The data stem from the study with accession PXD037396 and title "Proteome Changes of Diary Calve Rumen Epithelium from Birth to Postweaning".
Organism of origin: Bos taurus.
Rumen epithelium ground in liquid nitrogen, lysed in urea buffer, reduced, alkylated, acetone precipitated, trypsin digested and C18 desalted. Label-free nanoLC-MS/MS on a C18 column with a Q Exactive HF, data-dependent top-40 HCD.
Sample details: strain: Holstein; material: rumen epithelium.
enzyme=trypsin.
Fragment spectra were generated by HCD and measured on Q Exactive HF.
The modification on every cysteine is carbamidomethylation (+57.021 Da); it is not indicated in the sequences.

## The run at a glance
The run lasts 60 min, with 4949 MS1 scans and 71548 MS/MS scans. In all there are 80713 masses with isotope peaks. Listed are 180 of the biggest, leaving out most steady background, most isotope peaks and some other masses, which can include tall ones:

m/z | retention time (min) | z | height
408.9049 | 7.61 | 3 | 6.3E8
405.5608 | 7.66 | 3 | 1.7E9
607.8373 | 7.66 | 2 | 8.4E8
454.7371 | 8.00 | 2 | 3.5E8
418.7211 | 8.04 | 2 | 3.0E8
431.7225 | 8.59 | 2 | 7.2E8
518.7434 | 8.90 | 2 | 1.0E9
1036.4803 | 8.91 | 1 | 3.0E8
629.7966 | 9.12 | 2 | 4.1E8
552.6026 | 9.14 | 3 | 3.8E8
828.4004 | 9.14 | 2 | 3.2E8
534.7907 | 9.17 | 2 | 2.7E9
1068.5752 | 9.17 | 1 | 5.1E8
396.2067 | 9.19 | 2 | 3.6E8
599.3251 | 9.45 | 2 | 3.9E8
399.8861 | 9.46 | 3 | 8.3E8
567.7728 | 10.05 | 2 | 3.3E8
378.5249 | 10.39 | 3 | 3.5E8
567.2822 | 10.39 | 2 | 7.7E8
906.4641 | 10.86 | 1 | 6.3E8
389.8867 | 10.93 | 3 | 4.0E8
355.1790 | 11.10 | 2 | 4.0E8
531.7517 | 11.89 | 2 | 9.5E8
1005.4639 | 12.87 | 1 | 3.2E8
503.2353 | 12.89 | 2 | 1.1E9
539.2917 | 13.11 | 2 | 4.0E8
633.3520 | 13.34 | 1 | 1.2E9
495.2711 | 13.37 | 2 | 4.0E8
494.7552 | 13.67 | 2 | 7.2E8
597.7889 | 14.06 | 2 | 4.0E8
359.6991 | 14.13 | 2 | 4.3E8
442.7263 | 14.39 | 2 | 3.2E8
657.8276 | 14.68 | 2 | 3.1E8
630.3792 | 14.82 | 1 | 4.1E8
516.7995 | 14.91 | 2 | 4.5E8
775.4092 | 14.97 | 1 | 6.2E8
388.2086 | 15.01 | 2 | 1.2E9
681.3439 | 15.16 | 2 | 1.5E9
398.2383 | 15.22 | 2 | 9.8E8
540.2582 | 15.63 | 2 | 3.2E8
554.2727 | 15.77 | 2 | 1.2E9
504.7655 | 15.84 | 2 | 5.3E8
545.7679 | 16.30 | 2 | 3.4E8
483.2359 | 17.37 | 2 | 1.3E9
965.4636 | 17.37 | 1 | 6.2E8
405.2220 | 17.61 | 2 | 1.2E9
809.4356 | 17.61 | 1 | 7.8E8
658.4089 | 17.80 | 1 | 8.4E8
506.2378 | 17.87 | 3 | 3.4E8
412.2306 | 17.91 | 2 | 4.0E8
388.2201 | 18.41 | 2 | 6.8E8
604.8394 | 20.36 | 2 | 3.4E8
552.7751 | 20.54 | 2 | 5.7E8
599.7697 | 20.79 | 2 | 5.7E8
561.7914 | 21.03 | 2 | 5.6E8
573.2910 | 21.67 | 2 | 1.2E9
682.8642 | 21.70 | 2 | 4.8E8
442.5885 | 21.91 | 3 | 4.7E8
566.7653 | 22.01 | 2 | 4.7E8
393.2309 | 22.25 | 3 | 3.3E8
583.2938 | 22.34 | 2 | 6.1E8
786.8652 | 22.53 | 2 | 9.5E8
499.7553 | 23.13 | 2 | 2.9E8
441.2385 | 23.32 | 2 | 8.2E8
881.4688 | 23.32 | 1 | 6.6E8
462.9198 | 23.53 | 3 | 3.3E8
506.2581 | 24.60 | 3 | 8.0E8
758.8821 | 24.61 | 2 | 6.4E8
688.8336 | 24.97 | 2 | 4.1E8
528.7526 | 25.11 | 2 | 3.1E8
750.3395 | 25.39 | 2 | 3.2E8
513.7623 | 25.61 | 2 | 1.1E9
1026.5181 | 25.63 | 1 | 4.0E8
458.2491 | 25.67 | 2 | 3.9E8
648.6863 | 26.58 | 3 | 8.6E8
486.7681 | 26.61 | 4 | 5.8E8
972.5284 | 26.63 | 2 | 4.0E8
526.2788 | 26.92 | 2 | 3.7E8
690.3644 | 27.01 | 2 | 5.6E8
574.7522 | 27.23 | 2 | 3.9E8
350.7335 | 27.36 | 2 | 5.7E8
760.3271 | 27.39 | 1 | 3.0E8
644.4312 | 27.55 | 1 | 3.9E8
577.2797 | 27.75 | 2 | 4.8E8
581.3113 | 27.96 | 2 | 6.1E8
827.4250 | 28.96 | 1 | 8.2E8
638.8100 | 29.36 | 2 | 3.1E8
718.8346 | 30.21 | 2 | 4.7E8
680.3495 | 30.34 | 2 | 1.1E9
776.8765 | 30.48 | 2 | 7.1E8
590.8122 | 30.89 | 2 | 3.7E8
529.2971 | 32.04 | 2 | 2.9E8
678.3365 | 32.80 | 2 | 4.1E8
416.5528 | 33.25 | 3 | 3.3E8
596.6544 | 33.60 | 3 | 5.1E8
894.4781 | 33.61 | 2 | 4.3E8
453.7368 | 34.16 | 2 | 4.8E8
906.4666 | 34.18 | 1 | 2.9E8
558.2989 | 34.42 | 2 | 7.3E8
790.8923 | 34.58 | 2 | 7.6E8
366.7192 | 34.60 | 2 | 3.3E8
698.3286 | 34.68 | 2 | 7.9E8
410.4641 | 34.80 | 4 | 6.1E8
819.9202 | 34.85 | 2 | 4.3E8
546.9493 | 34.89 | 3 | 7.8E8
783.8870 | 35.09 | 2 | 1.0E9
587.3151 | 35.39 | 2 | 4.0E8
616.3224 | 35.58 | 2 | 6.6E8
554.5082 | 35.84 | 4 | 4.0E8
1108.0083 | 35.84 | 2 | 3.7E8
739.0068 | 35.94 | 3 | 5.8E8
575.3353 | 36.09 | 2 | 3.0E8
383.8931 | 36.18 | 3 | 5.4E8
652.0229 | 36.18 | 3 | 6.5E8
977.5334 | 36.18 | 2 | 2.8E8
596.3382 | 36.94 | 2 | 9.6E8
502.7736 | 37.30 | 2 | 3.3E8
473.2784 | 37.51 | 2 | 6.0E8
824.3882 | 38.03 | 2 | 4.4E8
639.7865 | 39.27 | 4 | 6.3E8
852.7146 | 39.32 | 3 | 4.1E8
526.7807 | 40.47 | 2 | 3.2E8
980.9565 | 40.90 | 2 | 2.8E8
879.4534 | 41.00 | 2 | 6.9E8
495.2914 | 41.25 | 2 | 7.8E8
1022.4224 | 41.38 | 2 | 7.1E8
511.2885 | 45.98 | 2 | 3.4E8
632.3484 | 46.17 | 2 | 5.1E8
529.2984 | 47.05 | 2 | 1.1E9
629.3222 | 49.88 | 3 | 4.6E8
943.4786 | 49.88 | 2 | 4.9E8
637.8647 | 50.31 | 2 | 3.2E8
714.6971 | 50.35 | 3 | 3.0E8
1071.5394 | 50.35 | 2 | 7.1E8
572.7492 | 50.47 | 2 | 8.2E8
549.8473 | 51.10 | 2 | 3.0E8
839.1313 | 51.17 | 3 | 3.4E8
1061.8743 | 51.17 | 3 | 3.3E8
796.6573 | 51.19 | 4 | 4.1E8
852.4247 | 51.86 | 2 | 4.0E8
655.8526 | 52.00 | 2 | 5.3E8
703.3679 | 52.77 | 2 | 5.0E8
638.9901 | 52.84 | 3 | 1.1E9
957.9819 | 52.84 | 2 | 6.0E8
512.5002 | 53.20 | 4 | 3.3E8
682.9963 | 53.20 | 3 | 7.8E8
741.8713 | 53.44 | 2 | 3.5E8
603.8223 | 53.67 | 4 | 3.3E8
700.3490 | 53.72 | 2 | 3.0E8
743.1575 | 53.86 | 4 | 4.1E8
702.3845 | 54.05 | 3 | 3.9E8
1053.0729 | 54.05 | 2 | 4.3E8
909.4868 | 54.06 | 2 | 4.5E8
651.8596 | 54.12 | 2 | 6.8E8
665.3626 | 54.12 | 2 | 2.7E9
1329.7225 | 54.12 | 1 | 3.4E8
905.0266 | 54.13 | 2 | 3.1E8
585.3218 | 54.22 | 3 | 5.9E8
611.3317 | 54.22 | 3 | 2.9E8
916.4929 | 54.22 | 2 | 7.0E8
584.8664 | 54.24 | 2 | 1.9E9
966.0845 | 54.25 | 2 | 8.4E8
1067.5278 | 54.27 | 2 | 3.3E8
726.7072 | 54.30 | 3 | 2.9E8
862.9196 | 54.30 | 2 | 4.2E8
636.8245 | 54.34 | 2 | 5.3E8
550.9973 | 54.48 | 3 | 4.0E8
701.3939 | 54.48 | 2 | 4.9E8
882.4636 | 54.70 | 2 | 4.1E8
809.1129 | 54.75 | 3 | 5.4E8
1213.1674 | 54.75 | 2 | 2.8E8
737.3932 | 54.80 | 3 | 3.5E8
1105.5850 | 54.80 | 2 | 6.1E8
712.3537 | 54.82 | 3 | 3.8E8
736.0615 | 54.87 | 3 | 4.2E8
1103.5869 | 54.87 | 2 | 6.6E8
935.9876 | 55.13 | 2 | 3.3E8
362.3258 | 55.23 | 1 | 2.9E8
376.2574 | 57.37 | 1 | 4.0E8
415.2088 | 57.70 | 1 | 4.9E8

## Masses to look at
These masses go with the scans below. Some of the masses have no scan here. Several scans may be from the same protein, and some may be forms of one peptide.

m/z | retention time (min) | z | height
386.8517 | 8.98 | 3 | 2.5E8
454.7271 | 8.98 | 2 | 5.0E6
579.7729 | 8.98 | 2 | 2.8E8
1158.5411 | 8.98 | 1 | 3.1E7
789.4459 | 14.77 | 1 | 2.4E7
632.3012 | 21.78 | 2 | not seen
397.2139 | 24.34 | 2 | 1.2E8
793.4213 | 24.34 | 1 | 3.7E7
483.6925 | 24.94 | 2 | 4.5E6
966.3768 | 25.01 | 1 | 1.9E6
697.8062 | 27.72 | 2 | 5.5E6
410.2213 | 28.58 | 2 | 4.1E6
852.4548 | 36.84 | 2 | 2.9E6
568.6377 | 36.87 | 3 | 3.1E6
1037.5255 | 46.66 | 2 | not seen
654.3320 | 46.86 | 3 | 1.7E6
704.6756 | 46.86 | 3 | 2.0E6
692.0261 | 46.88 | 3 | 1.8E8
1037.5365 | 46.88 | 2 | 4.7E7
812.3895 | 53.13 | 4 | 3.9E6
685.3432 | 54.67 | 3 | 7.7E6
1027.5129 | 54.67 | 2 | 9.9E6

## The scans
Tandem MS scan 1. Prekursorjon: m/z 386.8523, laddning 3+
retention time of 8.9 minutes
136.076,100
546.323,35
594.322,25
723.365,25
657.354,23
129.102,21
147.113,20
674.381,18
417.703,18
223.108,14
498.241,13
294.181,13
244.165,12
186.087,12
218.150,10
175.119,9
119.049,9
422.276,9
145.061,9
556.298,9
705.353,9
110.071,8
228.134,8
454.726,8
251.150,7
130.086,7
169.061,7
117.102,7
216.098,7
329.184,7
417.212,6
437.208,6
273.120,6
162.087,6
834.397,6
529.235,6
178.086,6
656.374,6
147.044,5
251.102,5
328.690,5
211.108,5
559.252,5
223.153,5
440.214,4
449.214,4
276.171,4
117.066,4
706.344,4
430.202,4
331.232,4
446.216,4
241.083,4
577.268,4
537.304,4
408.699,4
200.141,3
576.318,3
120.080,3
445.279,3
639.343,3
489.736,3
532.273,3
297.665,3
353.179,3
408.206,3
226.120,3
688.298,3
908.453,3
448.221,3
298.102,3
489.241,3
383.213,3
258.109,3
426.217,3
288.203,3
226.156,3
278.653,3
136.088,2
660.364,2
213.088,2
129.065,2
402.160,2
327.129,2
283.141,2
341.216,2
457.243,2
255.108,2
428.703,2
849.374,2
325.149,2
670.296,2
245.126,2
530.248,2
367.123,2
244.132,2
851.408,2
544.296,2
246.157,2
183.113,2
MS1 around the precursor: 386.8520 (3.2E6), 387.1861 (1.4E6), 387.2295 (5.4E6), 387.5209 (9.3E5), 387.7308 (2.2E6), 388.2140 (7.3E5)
Assignment: YSGQEGDKFK
Match probability: 0.99
Other possibilities: nothing close
Matched peaks: 117.066: int. SG-CO, 120.080: immonium F, 129.102: y1-H2O, 130.086: y1-NH3, 136.076: immonium Y, 145.061: int. SG, 147.113: y1, 186.087: int. GQ, 223.108: a2, 251.102: b2, 255.108: int. SGQ-H2O, 258.109: int. QE, 273.120: int. SGQ, 276.171: y2-H2O, 294.181: y2, 297.665: y5(2+), 353.179: y6-H2O(2+), 402.160: int. SGQE, 417.212: y7-H2O(2+), 417.703: y7-NH3(2+), 422.276: y3, 426.217: y7(2+), 446.216: y8-NH3(2+), 448.221: int. GDKF, 454.726: y8(2+), 489.241: y9-H2O(2+), 489.736: y9-NH3(2+), 498.241: y9(2+), 537.304: y4, 576.318: y5-H2O, 594.322: y5, 705.353: y6-H2O, 706.344: y6-NH3, 723.365: y6, 834.397: y7-NH3, 908.453: y8

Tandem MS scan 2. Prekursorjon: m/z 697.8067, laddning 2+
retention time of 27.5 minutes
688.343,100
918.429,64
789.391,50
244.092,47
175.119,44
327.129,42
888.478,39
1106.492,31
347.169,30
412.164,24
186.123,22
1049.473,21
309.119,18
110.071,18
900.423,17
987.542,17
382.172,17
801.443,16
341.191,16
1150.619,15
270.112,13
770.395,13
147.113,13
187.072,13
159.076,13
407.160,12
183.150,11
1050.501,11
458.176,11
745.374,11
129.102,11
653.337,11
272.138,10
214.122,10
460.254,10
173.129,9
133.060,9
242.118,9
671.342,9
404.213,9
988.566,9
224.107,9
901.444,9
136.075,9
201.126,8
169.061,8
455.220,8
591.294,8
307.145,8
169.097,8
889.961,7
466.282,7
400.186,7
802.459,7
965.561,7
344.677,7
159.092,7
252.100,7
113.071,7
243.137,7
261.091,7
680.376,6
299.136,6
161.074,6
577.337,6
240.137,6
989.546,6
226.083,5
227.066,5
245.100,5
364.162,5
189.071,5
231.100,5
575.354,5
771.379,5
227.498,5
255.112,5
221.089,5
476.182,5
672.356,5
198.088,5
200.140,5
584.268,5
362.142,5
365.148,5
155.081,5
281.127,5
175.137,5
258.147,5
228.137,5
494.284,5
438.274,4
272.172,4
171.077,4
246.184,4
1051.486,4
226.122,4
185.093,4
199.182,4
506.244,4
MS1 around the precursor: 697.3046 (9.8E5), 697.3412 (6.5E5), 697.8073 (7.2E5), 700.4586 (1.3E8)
Assignment: unassigned

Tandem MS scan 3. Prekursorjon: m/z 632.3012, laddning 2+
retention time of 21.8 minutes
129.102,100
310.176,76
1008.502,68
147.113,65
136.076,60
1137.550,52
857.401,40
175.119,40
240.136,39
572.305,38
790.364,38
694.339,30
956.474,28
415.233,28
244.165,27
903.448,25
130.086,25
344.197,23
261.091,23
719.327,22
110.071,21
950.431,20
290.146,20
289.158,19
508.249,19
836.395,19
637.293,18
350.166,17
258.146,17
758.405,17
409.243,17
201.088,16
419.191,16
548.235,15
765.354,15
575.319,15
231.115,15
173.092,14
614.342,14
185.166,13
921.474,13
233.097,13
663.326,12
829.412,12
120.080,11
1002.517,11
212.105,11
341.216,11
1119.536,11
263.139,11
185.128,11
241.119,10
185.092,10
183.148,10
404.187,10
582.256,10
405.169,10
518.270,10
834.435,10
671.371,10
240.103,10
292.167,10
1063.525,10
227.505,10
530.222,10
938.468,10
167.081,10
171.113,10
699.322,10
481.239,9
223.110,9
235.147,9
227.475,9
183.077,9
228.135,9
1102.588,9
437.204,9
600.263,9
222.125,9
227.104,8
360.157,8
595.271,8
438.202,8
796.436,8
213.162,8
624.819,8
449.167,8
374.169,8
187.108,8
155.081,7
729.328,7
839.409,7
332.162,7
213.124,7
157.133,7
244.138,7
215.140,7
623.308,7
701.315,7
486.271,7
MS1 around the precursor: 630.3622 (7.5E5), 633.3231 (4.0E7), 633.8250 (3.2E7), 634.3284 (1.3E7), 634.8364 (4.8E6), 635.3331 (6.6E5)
Assignment: EALNAQEGFER
Match probability: 0.90
Other possibilities: nothing close
Matched peaks: 120.080: immonium F, 173.092: a2, 175.119: y1, 183.077: b2-H2O, 201.088: b2, 374.169: y6-H2O(2+), 481.239: b5-H2O, 508.249: y4, 623.308: parent-H2O(2+), 637.293: y5, 765.354: y6, 836.395: y7, 950.431: y8, 1063.525: y9

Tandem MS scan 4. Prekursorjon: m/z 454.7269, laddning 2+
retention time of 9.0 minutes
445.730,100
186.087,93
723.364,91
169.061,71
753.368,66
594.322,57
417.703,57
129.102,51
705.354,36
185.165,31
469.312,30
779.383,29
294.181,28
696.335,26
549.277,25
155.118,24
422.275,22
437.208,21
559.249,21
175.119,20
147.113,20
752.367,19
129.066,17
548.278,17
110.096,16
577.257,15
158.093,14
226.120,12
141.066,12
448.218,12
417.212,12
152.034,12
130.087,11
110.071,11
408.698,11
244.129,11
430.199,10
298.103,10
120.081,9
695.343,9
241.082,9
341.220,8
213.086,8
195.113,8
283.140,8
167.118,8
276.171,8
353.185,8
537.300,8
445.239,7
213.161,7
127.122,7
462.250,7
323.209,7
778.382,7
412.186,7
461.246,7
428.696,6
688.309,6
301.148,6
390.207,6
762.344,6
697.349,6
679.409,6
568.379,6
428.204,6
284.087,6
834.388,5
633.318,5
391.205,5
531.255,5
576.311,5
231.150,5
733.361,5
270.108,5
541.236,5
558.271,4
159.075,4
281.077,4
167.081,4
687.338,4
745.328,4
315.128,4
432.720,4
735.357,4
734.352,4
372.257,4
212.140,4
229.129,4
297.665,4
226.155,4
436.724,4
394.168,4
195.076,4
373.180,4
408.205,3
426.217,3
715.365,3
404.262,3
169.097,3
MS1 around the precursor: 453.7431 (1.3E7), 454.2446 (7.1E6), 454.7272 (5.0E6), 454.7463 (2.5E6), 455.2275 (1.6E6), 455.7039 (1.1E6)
Relative to scan 1, this peptide measures about 250.10 Da lighter. The two peak together, so the shorter may have broken off the longer in the ion source. Shared peaks include scan 1's y1, y2, y3, y4, y5, y5(2+), y6 and y7(2+).
Assignment: GQEGDKFK
Match probability: 0.99
Other possibilities: nothing close
Matched peaks: 120.081: immonium F, 129.102: y1-H2O, 130.087: y1-NH3, 147.113: y1, 158.093: a2, 169.061: b2-NH3, 186.087: b2, 244.129: int. DK, 276.171: y2-H2O, 294.181: y2, 297.665: y5(2+), 298.103: b3-NH3, 301.148: int. GDK, 315.128: b3, 353.185: y6-H2O(2+), 404.262: y3-H2O, 417.212: y7-H2O(2+), 417.703: y7-NH3(2+), 422.275: y3, 426.217: y7(2+), 448.218: int. GDKF, 537.300: y4, 576.311: y5-H2O, 594.322: y5, 705.354: y6-H2O, 723.364: y6, 762.344: b7, 834.388: y7-NH3

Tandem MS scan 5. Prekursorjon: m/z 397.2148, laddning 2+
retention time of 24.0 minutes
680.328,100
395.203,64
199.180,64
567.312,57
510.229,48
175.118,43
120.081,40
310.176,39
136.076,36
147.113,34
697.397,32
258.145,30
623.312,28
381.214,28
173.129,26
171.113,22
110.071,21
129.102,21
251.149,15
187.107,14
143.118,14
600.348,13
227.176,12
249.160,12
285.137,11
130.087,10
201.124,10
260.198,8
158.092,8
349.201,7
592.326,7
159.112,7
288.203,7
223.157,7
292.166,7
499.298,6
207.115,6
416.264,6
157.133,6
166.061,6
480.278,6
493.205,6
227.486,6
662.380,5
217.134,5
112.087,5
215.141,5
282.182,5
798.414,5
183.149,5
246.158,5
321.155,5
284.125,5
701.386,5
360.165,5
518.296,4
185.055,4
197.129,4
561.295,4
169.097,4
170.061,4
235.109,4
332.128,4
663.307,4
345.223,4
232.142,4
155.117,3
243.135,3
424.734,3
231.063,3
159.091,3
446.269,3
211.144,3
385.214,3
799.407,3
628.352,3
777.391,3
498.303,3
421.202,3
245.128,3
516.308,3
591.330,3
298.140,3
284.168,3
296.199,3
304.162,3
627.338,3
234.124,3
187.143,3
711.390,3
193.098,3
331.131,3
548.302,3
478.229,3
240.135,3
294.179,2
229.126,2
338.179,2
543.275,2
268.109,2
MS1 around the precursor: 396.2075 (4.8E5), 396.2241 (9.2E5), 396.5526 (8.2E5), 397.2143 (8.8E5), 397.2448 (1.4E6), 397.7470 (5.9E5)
Assignment: LGLDGYR
Match probability: 0.99
Other possibilities: nothing close
Matched peaks: 112.087: immonium R-NH3, 136.076: immonium Y, 143.118: a2, 158.092: y1-NH3, 171.113: b2, 175.118: y1, 321.155: y2-NH3, 338.179: y2, 381.214: b4-H2O, 395.203: y3, 493.205: y4-NH3, 510.229: y4, 623.312: y5, 663.307: y6-NH3, 680.328: y6

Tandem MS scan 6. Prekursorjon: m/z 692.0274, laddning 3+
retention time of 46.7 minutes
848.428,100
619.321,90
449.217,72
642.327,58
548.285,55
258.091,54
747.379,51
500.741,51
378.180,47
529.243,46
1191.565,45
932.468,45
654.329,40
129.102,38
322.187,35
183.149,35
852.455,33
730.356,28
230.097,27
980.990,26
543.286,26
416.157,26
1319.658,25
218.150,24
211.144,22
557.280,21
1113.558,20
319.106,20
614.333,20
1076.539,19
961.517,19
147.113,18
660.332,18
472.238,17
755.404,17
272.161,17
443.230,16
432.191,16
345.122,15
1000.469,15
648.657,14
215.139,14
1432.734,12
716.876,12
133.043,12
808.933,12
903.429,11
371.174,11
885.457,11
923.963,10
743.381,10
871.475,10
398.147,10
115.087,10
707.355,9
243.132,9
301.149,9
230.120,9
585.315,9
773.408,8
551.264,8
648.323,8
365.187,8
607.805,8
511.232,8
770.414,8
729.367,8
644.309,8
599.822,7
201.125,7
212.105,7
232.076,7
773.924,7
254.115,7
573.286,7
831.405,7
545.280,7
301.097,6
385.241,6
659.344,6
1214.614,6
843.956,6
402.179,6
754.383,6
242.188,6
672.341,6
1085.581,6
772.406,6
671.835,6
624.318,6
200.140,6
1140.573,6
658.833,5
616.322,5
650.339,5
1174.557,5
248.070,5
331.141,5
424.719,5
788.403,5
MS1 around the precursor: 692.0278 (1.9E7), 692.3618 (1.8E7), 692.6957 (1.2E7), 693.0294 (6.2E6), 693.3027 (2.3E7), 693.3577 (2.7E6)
Assignment: IPCSALLKDDITQAVACAK
Match probability: 0.99
Other possibilities: nothing close
Matched peaks: 129.102: y1-H2O, 133.043: immonium C(cam), 147.113: y1, 183.149: a2, 200.140: y2-H2O, 201.125: y2-NH3, 211.144: b2, 215.139: int. IT, 218.150: y2, 230.097: int. PC-CO, 232.076: int. AC, 248.070: int. CS, 258.091: int. PC, 272.161: int. SAL, 301.097: int. CSA-H2O, 301.149: int. TQA, 319.106: int. CSA, 331.141: int. VAC, 345.122: int. PCS, 371.174: b3, 378.180: y3, 385.241: int. SALL, 402.179: int. AVAC, 416.157: int. PCSA, 424.719: y8(2+), 432.191: y4-NH3, 449.217: y4, 472.238: int. LKDD, 511.232: b5-H2O, 529.243: b5, 548.285: y5, 557.280: b10(2+), 614.333: a6, 619.321: y6, 624.318: b6-H2O, 642.327: b6, 654.329: y18(3+), 660.332: y12(2+), 716.876: y13(2+), 730.356: y7-NH3, 747.379: y7, 755.404: b7, 808.933: y15(2+), 831.405: y8-NH3, 848.428: y8, 852.455: y16(2+), 932.468: y17(2+), 961.517: y9, 980.990: y18(2+), 1076.539: y10, 1113.558: b10, 1191.565: y11, 1319.658: y12, 1432.734: y13

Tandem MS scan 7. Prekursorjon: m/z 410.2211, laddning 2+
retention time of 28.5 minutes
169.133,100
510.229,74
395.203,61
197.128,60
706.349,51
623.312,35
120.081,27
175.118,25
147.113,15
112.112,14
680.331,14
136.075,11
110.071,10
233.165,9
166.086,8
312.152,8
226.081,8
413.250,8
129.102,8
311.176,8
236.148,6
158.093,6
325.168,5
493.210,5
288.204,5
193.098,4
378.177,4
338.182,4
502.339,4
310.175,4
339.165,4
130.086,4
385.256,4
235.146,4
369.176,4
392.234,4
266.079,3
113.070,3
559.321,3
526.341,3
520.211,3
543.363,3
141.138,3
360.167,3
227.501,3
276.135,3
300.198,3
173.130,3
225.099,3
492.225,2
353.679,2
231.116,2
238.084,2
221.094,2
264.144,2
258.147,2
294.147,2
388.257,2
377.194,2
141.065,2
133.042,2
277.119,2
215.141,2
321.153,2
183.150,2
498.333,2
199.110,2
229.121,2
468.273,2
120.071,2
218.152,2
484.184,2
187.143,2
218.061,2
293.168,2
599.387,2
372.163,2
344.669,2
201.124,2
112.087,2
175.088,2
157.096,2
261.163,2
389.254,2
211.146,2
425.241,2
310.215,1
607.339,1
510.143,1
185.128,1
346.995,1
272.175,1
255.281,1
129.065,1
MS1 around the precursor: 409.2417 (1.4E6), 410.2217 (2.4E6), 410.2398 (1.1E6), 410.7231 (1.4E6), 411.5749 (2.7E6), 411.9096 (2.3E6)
Compared with scan 5, this peptide measures about 26.01 Da heavier. Shared peaks include that scan's y1, y2, y3, y4, y5 and y6. Moved by the same mass: that scan's b2 to 197.128.
Assignment: [Delta:H(2)C(2)]-LGLDGYR
Match probability: 0.80
Other possibilities: nothing close
Matched peaks: 112.087: immonium R-NH3, 112.112: a1, 136.075: immonium Y, 158.093: y1-NH3, 169.133: a2, 175.118: y1, 193.098: int. GY-CO, 197.128: b2, 221.094: int. GY, 310.215: b3, 321.153: y2-NH3, 338.182: y2, 377.194: y3-H2O, 378.177: y3-NH3, 395.203: y3, 425.241: b4, 510.229: y4, 623.312: y5, 680.331: y6

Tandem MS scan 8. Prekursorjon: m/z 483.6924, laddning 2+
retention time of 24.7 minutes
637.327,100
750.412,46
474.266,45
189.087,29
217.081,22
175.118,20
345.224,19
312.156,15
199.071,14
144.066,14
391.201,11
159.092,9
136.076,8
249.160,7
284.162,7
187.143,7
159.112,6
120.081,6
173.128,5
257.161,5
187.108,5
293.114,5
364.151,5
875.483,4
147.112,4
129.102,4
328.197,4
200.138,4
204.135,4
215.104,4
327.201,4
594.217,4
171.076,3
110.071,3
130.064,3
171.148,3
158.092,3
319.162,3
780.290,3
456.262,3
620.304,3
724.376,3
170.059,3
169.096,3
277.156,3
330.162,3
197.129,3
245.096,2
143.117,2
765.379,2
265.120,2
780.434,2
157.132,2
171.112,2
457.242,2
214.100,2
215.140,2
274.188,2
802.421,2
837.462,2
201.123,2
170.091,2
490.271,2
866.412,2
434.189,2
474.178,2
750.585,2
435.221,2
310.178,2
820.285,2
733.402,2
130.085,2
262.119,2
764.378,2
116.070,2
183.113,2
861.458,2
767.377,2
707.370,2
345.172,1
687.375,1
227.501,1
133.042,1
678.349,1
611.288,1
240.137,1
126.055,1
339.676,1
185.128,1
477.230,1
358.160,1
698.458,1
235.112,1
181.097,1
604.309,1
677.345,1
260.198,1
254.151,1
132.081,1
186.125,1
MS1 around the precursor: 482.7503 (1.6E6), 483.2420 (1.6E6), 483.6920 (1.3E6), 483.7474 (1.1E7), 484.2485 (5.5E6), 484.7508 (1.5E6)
Assignment: WWCN[Deamidated]DGK
Match probability: 0.90
Other possibilities: nothing close
Matched peaks: 129.102: y1-H2O, 130.085: y1-NH3, 133.042: immonium C(cam), 147.112: y1, 159.092: immonium W, 186.125: y2-H2O, 187.108: y2-NH3, 204.135: y2, 319.162: y3, 345.172: a2, 434.189: y4, 594.217: y5, 780.290: y6, 820.285: b6

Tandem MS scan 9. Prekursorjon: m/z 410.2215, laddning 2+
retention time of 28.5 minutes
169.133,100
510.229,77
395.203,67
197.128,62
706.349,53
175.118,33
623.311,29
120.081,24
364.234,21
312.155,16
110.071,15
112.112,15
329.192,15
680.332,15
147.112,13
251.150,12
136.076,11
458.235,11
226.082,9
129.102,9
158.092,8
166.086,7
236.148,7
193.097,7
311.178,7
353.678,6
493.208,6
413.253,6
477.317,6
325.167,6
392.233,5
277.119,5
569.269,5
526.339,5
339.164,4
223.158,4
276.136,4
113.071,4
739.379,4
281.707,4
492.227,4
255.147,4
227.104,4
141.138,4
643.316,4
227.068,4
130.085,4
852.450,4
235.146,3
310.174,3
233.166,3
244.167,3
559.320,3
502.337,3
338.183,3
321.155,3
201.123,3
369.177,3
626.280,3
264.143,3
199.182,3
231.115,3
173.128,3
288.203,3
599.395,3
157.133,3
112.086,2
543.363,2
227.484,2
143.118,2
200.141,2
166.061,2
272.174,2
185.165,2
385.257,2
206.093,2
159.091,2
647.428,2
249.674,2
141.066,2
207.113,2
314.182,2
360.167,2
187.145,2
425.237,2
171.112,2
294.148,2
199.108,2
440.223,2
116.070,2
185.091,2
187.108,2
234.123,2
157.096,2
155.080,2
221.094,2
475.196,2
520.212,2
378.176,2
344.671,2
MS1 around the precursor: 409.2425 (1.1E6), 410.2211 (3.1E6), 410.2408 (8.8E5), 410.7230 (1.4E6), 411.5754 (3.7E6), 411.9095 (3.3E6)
Compared with scan 5, this peptide measures about 26.01 Da heavier. Recurring here: that scan's y1, y2, y3, y4, y5 and y6. Moved by the same mass: that scan's b2 to 197.128.
Assignment: [Delta:H(2)C(2)]-LGLDGYR
Match probability: 0.75
Other possibilities: nothing close
Matched peaks: 112.086: immonium R-NH3, 112.112: a1, 136.076: immonium Y, 143.118: int. GL-CO, 158.092: y1-NH3, 169.133: a2, 171.112: int. GL, 175.118: y1, 197.128: b2, 321.155: y2-NH3, 338.183: y2, 378.176: y3-NH3, 395.203: y3, 425.237: b4, 510.229: y4, 623.311: y5, 680.332: y6

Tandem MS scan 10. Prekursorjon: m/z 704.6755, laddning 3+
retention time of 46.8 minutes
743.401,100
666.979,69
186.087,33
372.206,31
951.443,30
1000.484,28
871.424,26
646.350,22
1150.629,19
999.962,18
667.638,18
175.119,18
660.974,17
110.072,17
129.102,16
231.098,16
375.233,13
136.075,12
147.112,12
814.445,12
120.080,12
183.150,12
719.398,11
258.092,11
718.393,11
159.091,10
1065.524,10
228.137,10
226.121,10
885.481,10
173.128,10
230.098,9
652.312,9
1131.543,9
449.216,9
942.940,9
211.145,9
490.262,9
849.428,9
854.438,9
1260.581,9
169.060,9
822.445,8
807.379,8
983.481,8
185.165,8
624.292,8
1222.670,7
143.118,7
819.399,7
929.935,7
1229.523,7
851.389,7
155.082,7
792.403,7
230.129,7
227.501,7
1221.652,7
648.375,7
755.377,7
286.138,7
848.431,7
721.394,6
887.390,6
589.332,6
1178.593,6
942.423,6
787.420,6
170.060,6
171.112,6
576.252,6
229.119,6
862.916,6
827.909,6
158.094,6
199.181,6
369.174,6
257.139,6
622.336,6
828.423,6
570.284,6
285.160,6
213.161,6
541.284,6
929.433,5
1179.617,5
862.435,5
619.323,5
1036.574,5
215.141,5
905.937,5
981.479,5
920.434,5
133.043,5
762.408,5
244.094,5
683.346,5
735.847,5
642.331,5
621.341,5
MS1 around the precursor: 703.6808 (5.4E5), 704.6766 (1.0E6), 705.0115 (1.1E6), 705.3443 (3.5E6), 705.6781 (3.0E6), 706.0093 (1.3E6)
Relative to scan 6, this peptide measures about 37.94 Da heavier. The peaks in common include that scan's b2, b6, y1, y4, y6 and y8. Moved by the same mass, divided by the ion's charge: that scan's b10(2+) to 576.252, y11 to 1229.523, y13(2+) to 735.847, y15(2+) to 827.909, y16(2+) to 871.424.
Assignment: IPCSALLKDDITQAVACAK, carrying a calcium ion in place of two protons (+37.947 Da) at an undetermined site
Match probability: 0.90
Other possibilities: nothing close
Matched peaks: 129.102: y1-H2O, 133.043: immonium C(cam), 147.112: y1, 183.150: a2, 211.145: b2, 449.216: y4, 576.252: b10(2+), 619.323: y6, 624.292: b11-NH3(2+), 642.331: b6, 666.979: y18(3+), 735.847: y13(2+), 792.403: y14(2+), 819.399: y15-NH3(2+), 827.909: y15(2+), 848.431: y8, 862.435: y16-H2O(2+), 862.916: y16-NH3(2+), 871.424: y16(2+), 942.423: y17-H2O(2+), 942.940: y17-NH3(2+), 951.443: y17(2+), 999.962: y18(2+), 1229.523: y11

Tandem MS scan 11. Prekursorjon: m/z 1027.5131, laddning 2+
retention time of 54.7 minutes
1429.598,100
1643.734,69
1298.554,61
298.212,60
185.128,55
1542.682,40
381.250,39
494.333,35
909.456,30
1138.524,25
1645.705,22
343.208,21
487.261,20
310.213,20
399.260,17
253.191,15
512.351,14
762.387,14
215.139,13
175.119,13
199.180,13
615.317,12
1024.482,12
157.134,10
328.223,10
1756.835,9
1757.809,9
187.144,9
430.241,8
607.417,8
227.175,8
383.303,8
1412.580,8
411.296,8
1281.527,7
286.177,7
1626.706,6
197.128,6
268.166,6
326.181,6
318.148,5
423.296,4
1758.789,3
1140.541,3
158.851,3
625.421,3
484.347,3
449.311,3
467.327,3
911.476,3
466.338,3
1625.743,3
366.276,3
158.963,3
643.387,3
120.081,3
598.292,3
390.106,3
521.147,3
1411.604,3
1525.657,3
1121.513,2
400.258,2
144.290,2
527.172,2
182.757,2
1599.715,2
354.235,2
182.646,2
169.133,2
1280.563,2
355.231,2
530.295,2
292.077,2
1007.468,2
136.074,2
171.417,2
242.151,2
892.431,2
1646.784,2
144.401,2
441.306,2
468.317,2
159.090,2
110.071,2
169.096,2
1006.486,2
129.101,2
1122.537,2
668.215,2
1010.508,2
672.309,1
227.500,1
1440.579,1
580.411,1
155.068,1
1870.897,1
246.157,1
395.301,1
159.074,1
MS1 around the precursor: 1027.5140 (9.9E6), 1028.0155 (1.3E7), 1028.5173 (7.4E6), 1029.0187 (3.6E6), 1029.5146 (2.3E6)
Assignment: LALITIMCNDFFQGSPAR
Match probability: 0.99
Other possibilities: nothing close
Matched peaks: 120.081: immonium F, 157.134: a2, 169.096: int. PA, 175.119: y1, 185.128: b2, 187.144: int. IT-CO, 197.128: int. IT-H2O, 199.180: int. LI-CO, 215.139: int. IT, 227.175: int. LI, 246.157: y2, 292.077: int. MC, 298.212: b3, 310.213: int. LIT-H2O, 326.181: y3-NH3, 328.223: int. LIT, 343.208: y3, 383.303: a4, 390.106: int. CND, 399.260: int. ALIT, 411.296: b4, 430.241: y4, 441.306: int. LITI, 487.261: y5, 494.333: b5-H2O, 521.147: int. MCND, 598.292: y6-NH3, 607.417: b6-H2O, 615.317: y6, 625.421: b6, 762.387: y7, 892.431: y8-NH3, 909.456: y8, 1007.468: y9-NH3, 1024.482: y9, 1121.513: y10-NH3, 1138.524: y10, 1281.527: y11-NH3, 1298.554: y11, 1412.580: y12-NH3, 1429.598: y12, 1525.657: y13-NH3, 1542.682: y13, 1626.706: y14-NH3, 1643.734: y14

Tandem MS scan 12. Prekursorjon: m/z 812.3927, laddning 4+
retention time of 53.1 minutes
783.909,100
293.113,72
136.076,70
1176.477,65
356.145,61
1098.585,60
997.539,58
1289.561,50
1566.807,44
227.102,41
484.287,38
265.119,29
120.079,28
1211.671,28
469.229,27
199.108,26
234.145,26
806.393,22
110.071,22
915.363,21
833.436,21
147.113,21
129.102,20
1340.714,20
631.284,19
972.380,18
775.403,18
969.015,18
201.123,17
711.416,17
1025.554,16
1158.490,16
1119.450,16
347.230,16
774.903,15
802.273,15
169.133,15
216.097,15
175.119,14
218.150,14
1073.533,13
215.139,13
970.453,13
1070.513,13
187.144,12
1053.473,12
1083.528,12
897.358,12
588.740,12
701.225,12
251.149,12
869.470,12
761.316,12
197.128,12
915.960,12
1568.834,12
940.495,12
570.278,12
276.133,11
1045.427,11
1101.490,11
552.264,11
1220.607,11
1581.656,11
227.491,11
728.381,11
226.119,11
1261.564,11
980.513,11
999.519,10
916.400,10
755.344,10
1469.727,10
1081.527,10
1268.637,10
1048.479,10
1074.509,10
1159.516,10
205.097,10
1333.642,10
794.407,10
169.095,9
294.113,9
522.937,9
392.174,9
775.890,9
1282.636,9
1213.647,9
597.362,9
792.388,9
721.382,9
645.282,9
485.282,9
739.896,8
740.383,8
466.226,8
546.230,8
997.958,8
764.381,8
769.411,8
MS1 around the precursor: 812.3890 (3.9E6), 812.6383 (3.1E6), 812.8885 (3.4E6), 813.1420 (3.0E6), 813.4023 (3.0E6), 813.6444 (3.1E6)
Assignment: MGEDMHTIGFGIYEVPEELTGQTNIHLSK
Match probability: 0.99
Other possibilities: nothing close
Matched peaks: 110.071: immonium H, 120.079: immonium F, 129.102: y1-H2O, 136.076: immonium Y, 147.113: y1, 169.133: int. VP-CO, 187.144: int. TI-CO, 197.128: int. VP, 199.108: int. PE-CO, 201.123: int. LS, 205.097: int. GF, 215.139: int. TI, 216.097: int. TN, 227.102: int. PE, 234.145: y2, 251.149: int. IH, 265.119: int. YE-CO, 293.113: int. YE, 347.230: y3, 356.145: int. PEE, 469.229: int. PEEL, 484.287: y4, 522.937: y14(3+), 570.278: int. PEELT, 588.740: b11(2+), 597.362: y5, 645.282: b12(2+), 701.225: b6, 711.416: y6, 774.903: y14-H2O(2+), 775.403: y14-NH3(2+), 783.909: y14(2+), 802.273: b7, 833.436: y15(2+), 897.358: b8-H2O, 915.363: b8, 972.380: b9, 980.513: y9-NH3, 997.539: y9, 1098.585: y10, 1119.450: b10, 1158.490: b11-H2O, 1176.477: b11, 1211.671: y11, 1261.564: a12, 1289.561: b12, 1340.714: y12, 1566.807: y14, 1581.656: b14

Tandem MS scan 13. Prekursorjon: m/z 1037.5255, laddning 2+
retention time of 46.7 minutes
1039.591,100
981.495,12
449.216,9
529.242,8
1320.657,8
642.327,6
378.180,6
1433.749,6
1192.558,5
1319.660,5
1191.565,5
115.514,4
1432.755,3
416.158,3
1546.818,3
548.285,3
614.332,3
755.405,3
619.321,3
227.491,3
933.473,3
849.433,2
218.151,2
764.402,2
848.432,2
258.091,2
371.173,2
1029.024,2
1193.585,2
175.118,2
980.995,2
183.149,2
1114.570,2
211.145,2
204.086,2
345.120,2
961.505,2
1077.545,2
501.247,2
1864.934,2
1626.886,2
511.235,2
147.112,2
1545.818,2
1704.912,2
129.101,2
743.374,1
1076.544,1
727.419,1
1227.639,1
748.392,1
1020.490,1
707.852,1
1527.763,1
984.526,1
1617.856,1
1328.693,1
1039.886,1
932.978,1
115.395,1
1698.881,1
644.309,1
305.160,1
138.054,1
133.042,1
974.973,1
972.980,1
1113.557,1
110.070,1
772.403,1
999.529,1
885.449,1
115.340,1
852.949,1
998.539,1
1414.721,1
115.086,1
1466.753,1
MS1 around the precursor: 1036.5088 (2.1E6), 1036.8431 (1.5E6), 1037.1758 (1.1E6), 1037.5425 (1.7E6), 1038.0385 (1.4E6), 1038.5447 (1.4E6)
Same neutral mass as scan 6, in a different charge state and at about the same time. Shared peaks include scan 6's y6, y8, y9, y10, y11, y12, y13 and y18(2+).
Assignment: IPCSALLKDDITQAVACAK
Match probability: 0.90
Other possibilities: nothing close
Matched peaks: 129.101: y1-H2O, 133.042: immonium C(cam), 147.112: y1, 183.149: a2, 211.145: b2, 218.151: y2, 345.120: int. PCS, 371.173: b3, 378.180: y3, 416.158: int. PCSA, 449.216: y4, 501.247: a5, 511.235: b5-H2O, 529.242: b5, 548.285: y5, 614.332: a6, 619.321: y6, 642.327: b6, 727.419: a7, 755.405: b7, 764.402: y14-H2O(2+), 848.432: y8, 961.505: y9, 980.995: y18(2+), 981.495: b9-NH3, 998.539: b9, 1029.024: parent-NH3(2+), 1076.544: y10, 1077.545: y10+i, 1113.557: b10, 1191.565: y11, 1192.558: y11+i, 1319.660: y12, 1414.721: y13-H2O, 1432.755: y13, 1433.749: y13+i, 1545.818: y14

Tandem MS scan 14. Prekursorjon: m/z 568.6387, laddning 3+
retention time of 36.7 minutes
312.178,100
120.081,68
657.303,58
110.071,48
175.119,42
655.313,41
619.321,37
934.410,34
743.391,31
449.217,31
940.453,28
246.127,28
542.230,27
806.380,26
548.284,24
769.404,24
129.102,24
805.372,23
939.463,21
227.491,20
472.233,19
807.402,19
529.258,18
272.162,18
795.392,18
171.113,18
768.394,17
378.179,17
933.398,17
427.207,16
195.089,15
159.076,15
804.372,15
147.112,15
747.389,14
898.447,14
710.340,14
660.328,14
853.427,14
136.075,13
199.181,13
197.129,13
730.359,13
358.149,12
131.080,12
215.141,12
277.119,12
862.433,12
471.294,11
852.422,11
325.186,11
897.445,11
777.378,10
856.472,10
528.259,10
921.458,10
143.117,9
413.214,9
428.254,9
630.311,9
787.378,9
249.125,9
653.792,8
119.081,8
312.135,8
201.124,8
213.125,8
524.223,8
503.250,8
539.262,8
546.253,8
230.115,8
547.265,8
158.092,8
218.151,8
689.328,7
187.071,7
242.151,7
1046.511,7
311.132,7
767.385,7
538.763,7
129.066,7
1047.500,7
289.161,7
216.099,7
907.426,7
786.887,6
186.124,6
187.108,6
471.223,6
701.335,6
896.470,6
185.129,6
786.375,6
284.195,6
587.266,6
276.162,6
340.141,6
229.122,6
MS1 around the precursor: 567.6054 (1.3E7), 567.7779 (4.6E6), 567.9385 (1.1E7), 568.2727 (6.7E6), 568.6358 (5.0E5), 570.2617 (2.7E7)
Relative to scan 13, this peptide measures about 370.14 Da lighter. The peaks in common include scan 13's y1, y2, y3, y4, y5 and y6.
Assignment: SALLKDDITQAVACAK
Match probability: 0.99
Other possibilities: nothing close
Matched peaks: 129.102: y1-H2O, 131.080: a2, 147.112: y1, 159.076: b2, 201.124: y2-NH3, 218.151: y2, 272.162: b3, 378.179: y3, 449.217: y4, 538.763: y10(2+), 539.262: y10(2+)+i, 548.284: y5, 619.321: y6, 660.328: y12(2+), 730.359: y7-NH3, 743.391: b7, 747.389: y7, 856.472: b8

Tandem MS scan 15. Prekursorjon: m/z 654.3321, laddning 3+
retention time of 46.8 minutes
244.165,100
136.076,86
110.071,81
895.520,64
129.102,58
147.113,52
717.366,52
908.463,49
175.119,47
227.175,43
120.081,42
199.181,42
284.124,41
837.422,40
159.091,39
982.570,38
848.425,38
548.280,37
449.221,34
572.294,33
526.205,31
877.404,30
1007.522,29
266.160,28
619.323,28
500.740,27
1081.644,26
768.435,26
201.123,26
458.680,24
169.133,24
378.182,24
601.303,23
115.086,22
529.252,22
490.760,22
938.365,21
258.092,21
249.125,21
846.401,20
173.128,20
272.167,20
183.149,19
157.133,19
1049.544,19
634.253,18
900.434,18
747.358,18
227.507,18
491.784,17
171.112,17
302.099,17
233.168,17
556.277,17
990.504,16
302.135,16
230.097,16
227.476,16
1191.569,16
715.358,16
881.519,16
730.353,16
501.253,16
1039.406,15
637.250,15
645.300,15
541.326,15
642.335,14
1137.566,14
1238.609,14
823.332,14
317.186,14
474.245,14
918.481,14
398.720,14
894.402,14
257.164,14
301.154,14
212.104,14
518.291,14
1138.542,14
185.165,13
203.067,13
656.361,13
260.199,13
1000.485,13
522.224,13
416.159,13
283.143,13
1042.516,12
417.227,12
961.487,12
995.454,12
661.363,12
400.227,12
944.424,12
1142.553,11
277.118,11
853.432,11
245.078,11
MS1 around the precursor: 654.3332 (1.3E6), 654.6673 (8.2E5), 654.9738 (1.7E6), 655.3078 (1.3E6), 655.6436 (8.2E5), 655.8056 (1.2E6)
Against scan 13, this peptide measures about 113.06 Da lighter. Shared peaks include scan 13's y1, y3, y4, y5, y6, y8 and y11. Shifted by that mass: scan 13's b6 to 529.252 (b5 here), b7 to 642.335 (b6 here), b10 to 1000.485 (b9 here).
Assignment: PCSALLKDDITQAVACAK
Match probability: 0.99
Other possibilities: nothing close
Matched peaks: 129.102: y1-H2O, 147.113: y1, 201.123: y2-NH3, 230.097: a2, 258.092: b2, 378.182: y3, 416.159: b4, 449.221: y4, 500.740: b9(2+), 501.253: a5, 529.252: b5, 548.280: y5, 619.323: y6, 642.335: b6, 730.353: y7-NH3, 848.425: y8, 1000.485: b9, 1191.569: y11

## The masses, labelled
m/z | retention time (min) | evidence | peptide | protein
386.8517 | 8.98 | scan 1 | YSGQEGDKFK | S100A2
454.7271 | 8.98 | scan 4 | GQEGDKFK | S100A2
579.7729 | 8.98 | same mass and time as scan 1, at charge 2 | YSGQEGDKFK | S100A2
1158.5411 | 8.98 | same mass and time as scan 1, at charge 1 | YSGQEGDKFK | S100A2
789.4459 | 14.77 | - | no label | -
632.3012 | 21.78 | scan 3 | EALNAQEGFER | LAMB3
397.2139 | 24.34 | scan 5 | LGLDGYR | Lysozyme C, milk isozyme (Q6B411)
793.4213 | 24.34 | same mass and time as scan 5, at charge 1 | LGLDGYR | Lysozyme C, milk isozyme (Q6B411)
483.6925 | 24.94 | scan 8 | WWCN[Deamidated]DGK | Lysozyme C, milk isozyme (Q6B411) (or a close relative)
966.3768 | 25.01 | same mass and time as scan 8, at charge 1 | WWCN[Deamidated]DGK | Lysozyme C, milk isozyme (Q6B411) (or a close relative)
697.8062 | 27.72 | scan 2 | no label | -
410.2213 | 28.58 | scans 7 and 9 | [Delta:H(2)C(2)]-LGLDGYR (uncertain) | Lysozyme C, milk isozyme (Q6B411), if the peptide is right
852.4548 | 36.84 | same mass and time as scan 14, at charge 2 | SALLKDDITQAVACAK | Lysozyme C, milk isozyme (Q6B411)
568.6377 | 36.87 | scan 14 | SALLKDDITQAVACAK | Lysozyme C, milk isozyme (Q6B411)
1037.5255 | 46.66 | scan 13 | IPCSALLKDDITQAVACAK | Lysozyme C, milk isozyme (Q6B411)
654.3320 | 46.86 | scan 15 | PCSALLKDDITQAVACAK | Lysozyme C, milk isozyme (Q6B411)
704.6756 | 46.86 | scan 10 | IPCSALLKDDITQAVACAK with a calcium ion in place of two protons (+37.947 Da) (unlocalised) | Lysozyme C, milk isozyme (Q6B411)
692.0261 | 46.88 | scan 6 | IPCSALLKDDITQAVACAK | Lysozyme C, milk isozyme (Q6B411)
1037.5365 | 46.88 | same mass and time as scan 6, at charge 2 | IPCSALLKDDITQAVACAK | Lysozyme C, milk isozyme (Q6B411)
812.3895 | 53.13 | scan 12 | MGEDMHTIGFGIYEVPEELTGQTNIHLSK | CAPN2
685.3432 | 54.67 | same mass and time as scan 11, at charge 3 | LALITIMCNDFFQGSPAR | S100A2
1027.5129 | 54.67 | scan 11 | LALITIMCNDFFQGSPAR | S100A2

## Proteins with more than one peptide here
- Scans 1, 4 and 11: 3 peptides of Protein S100-A2 (S100A2, P10462). These scans cover residues 19-28 and 79-96 of its 97 residues.
- Scans 5, 6, 8, 10, 13, 14 and 15: 5 peptides of Lysozyme C, milk isozyme (Q6B411). These scans cover residues 33-39, 81-87 and 97-115 of its 148 residues. 1 of the peptides could also come from a close relative. Scans 7 and 9 may belong here too.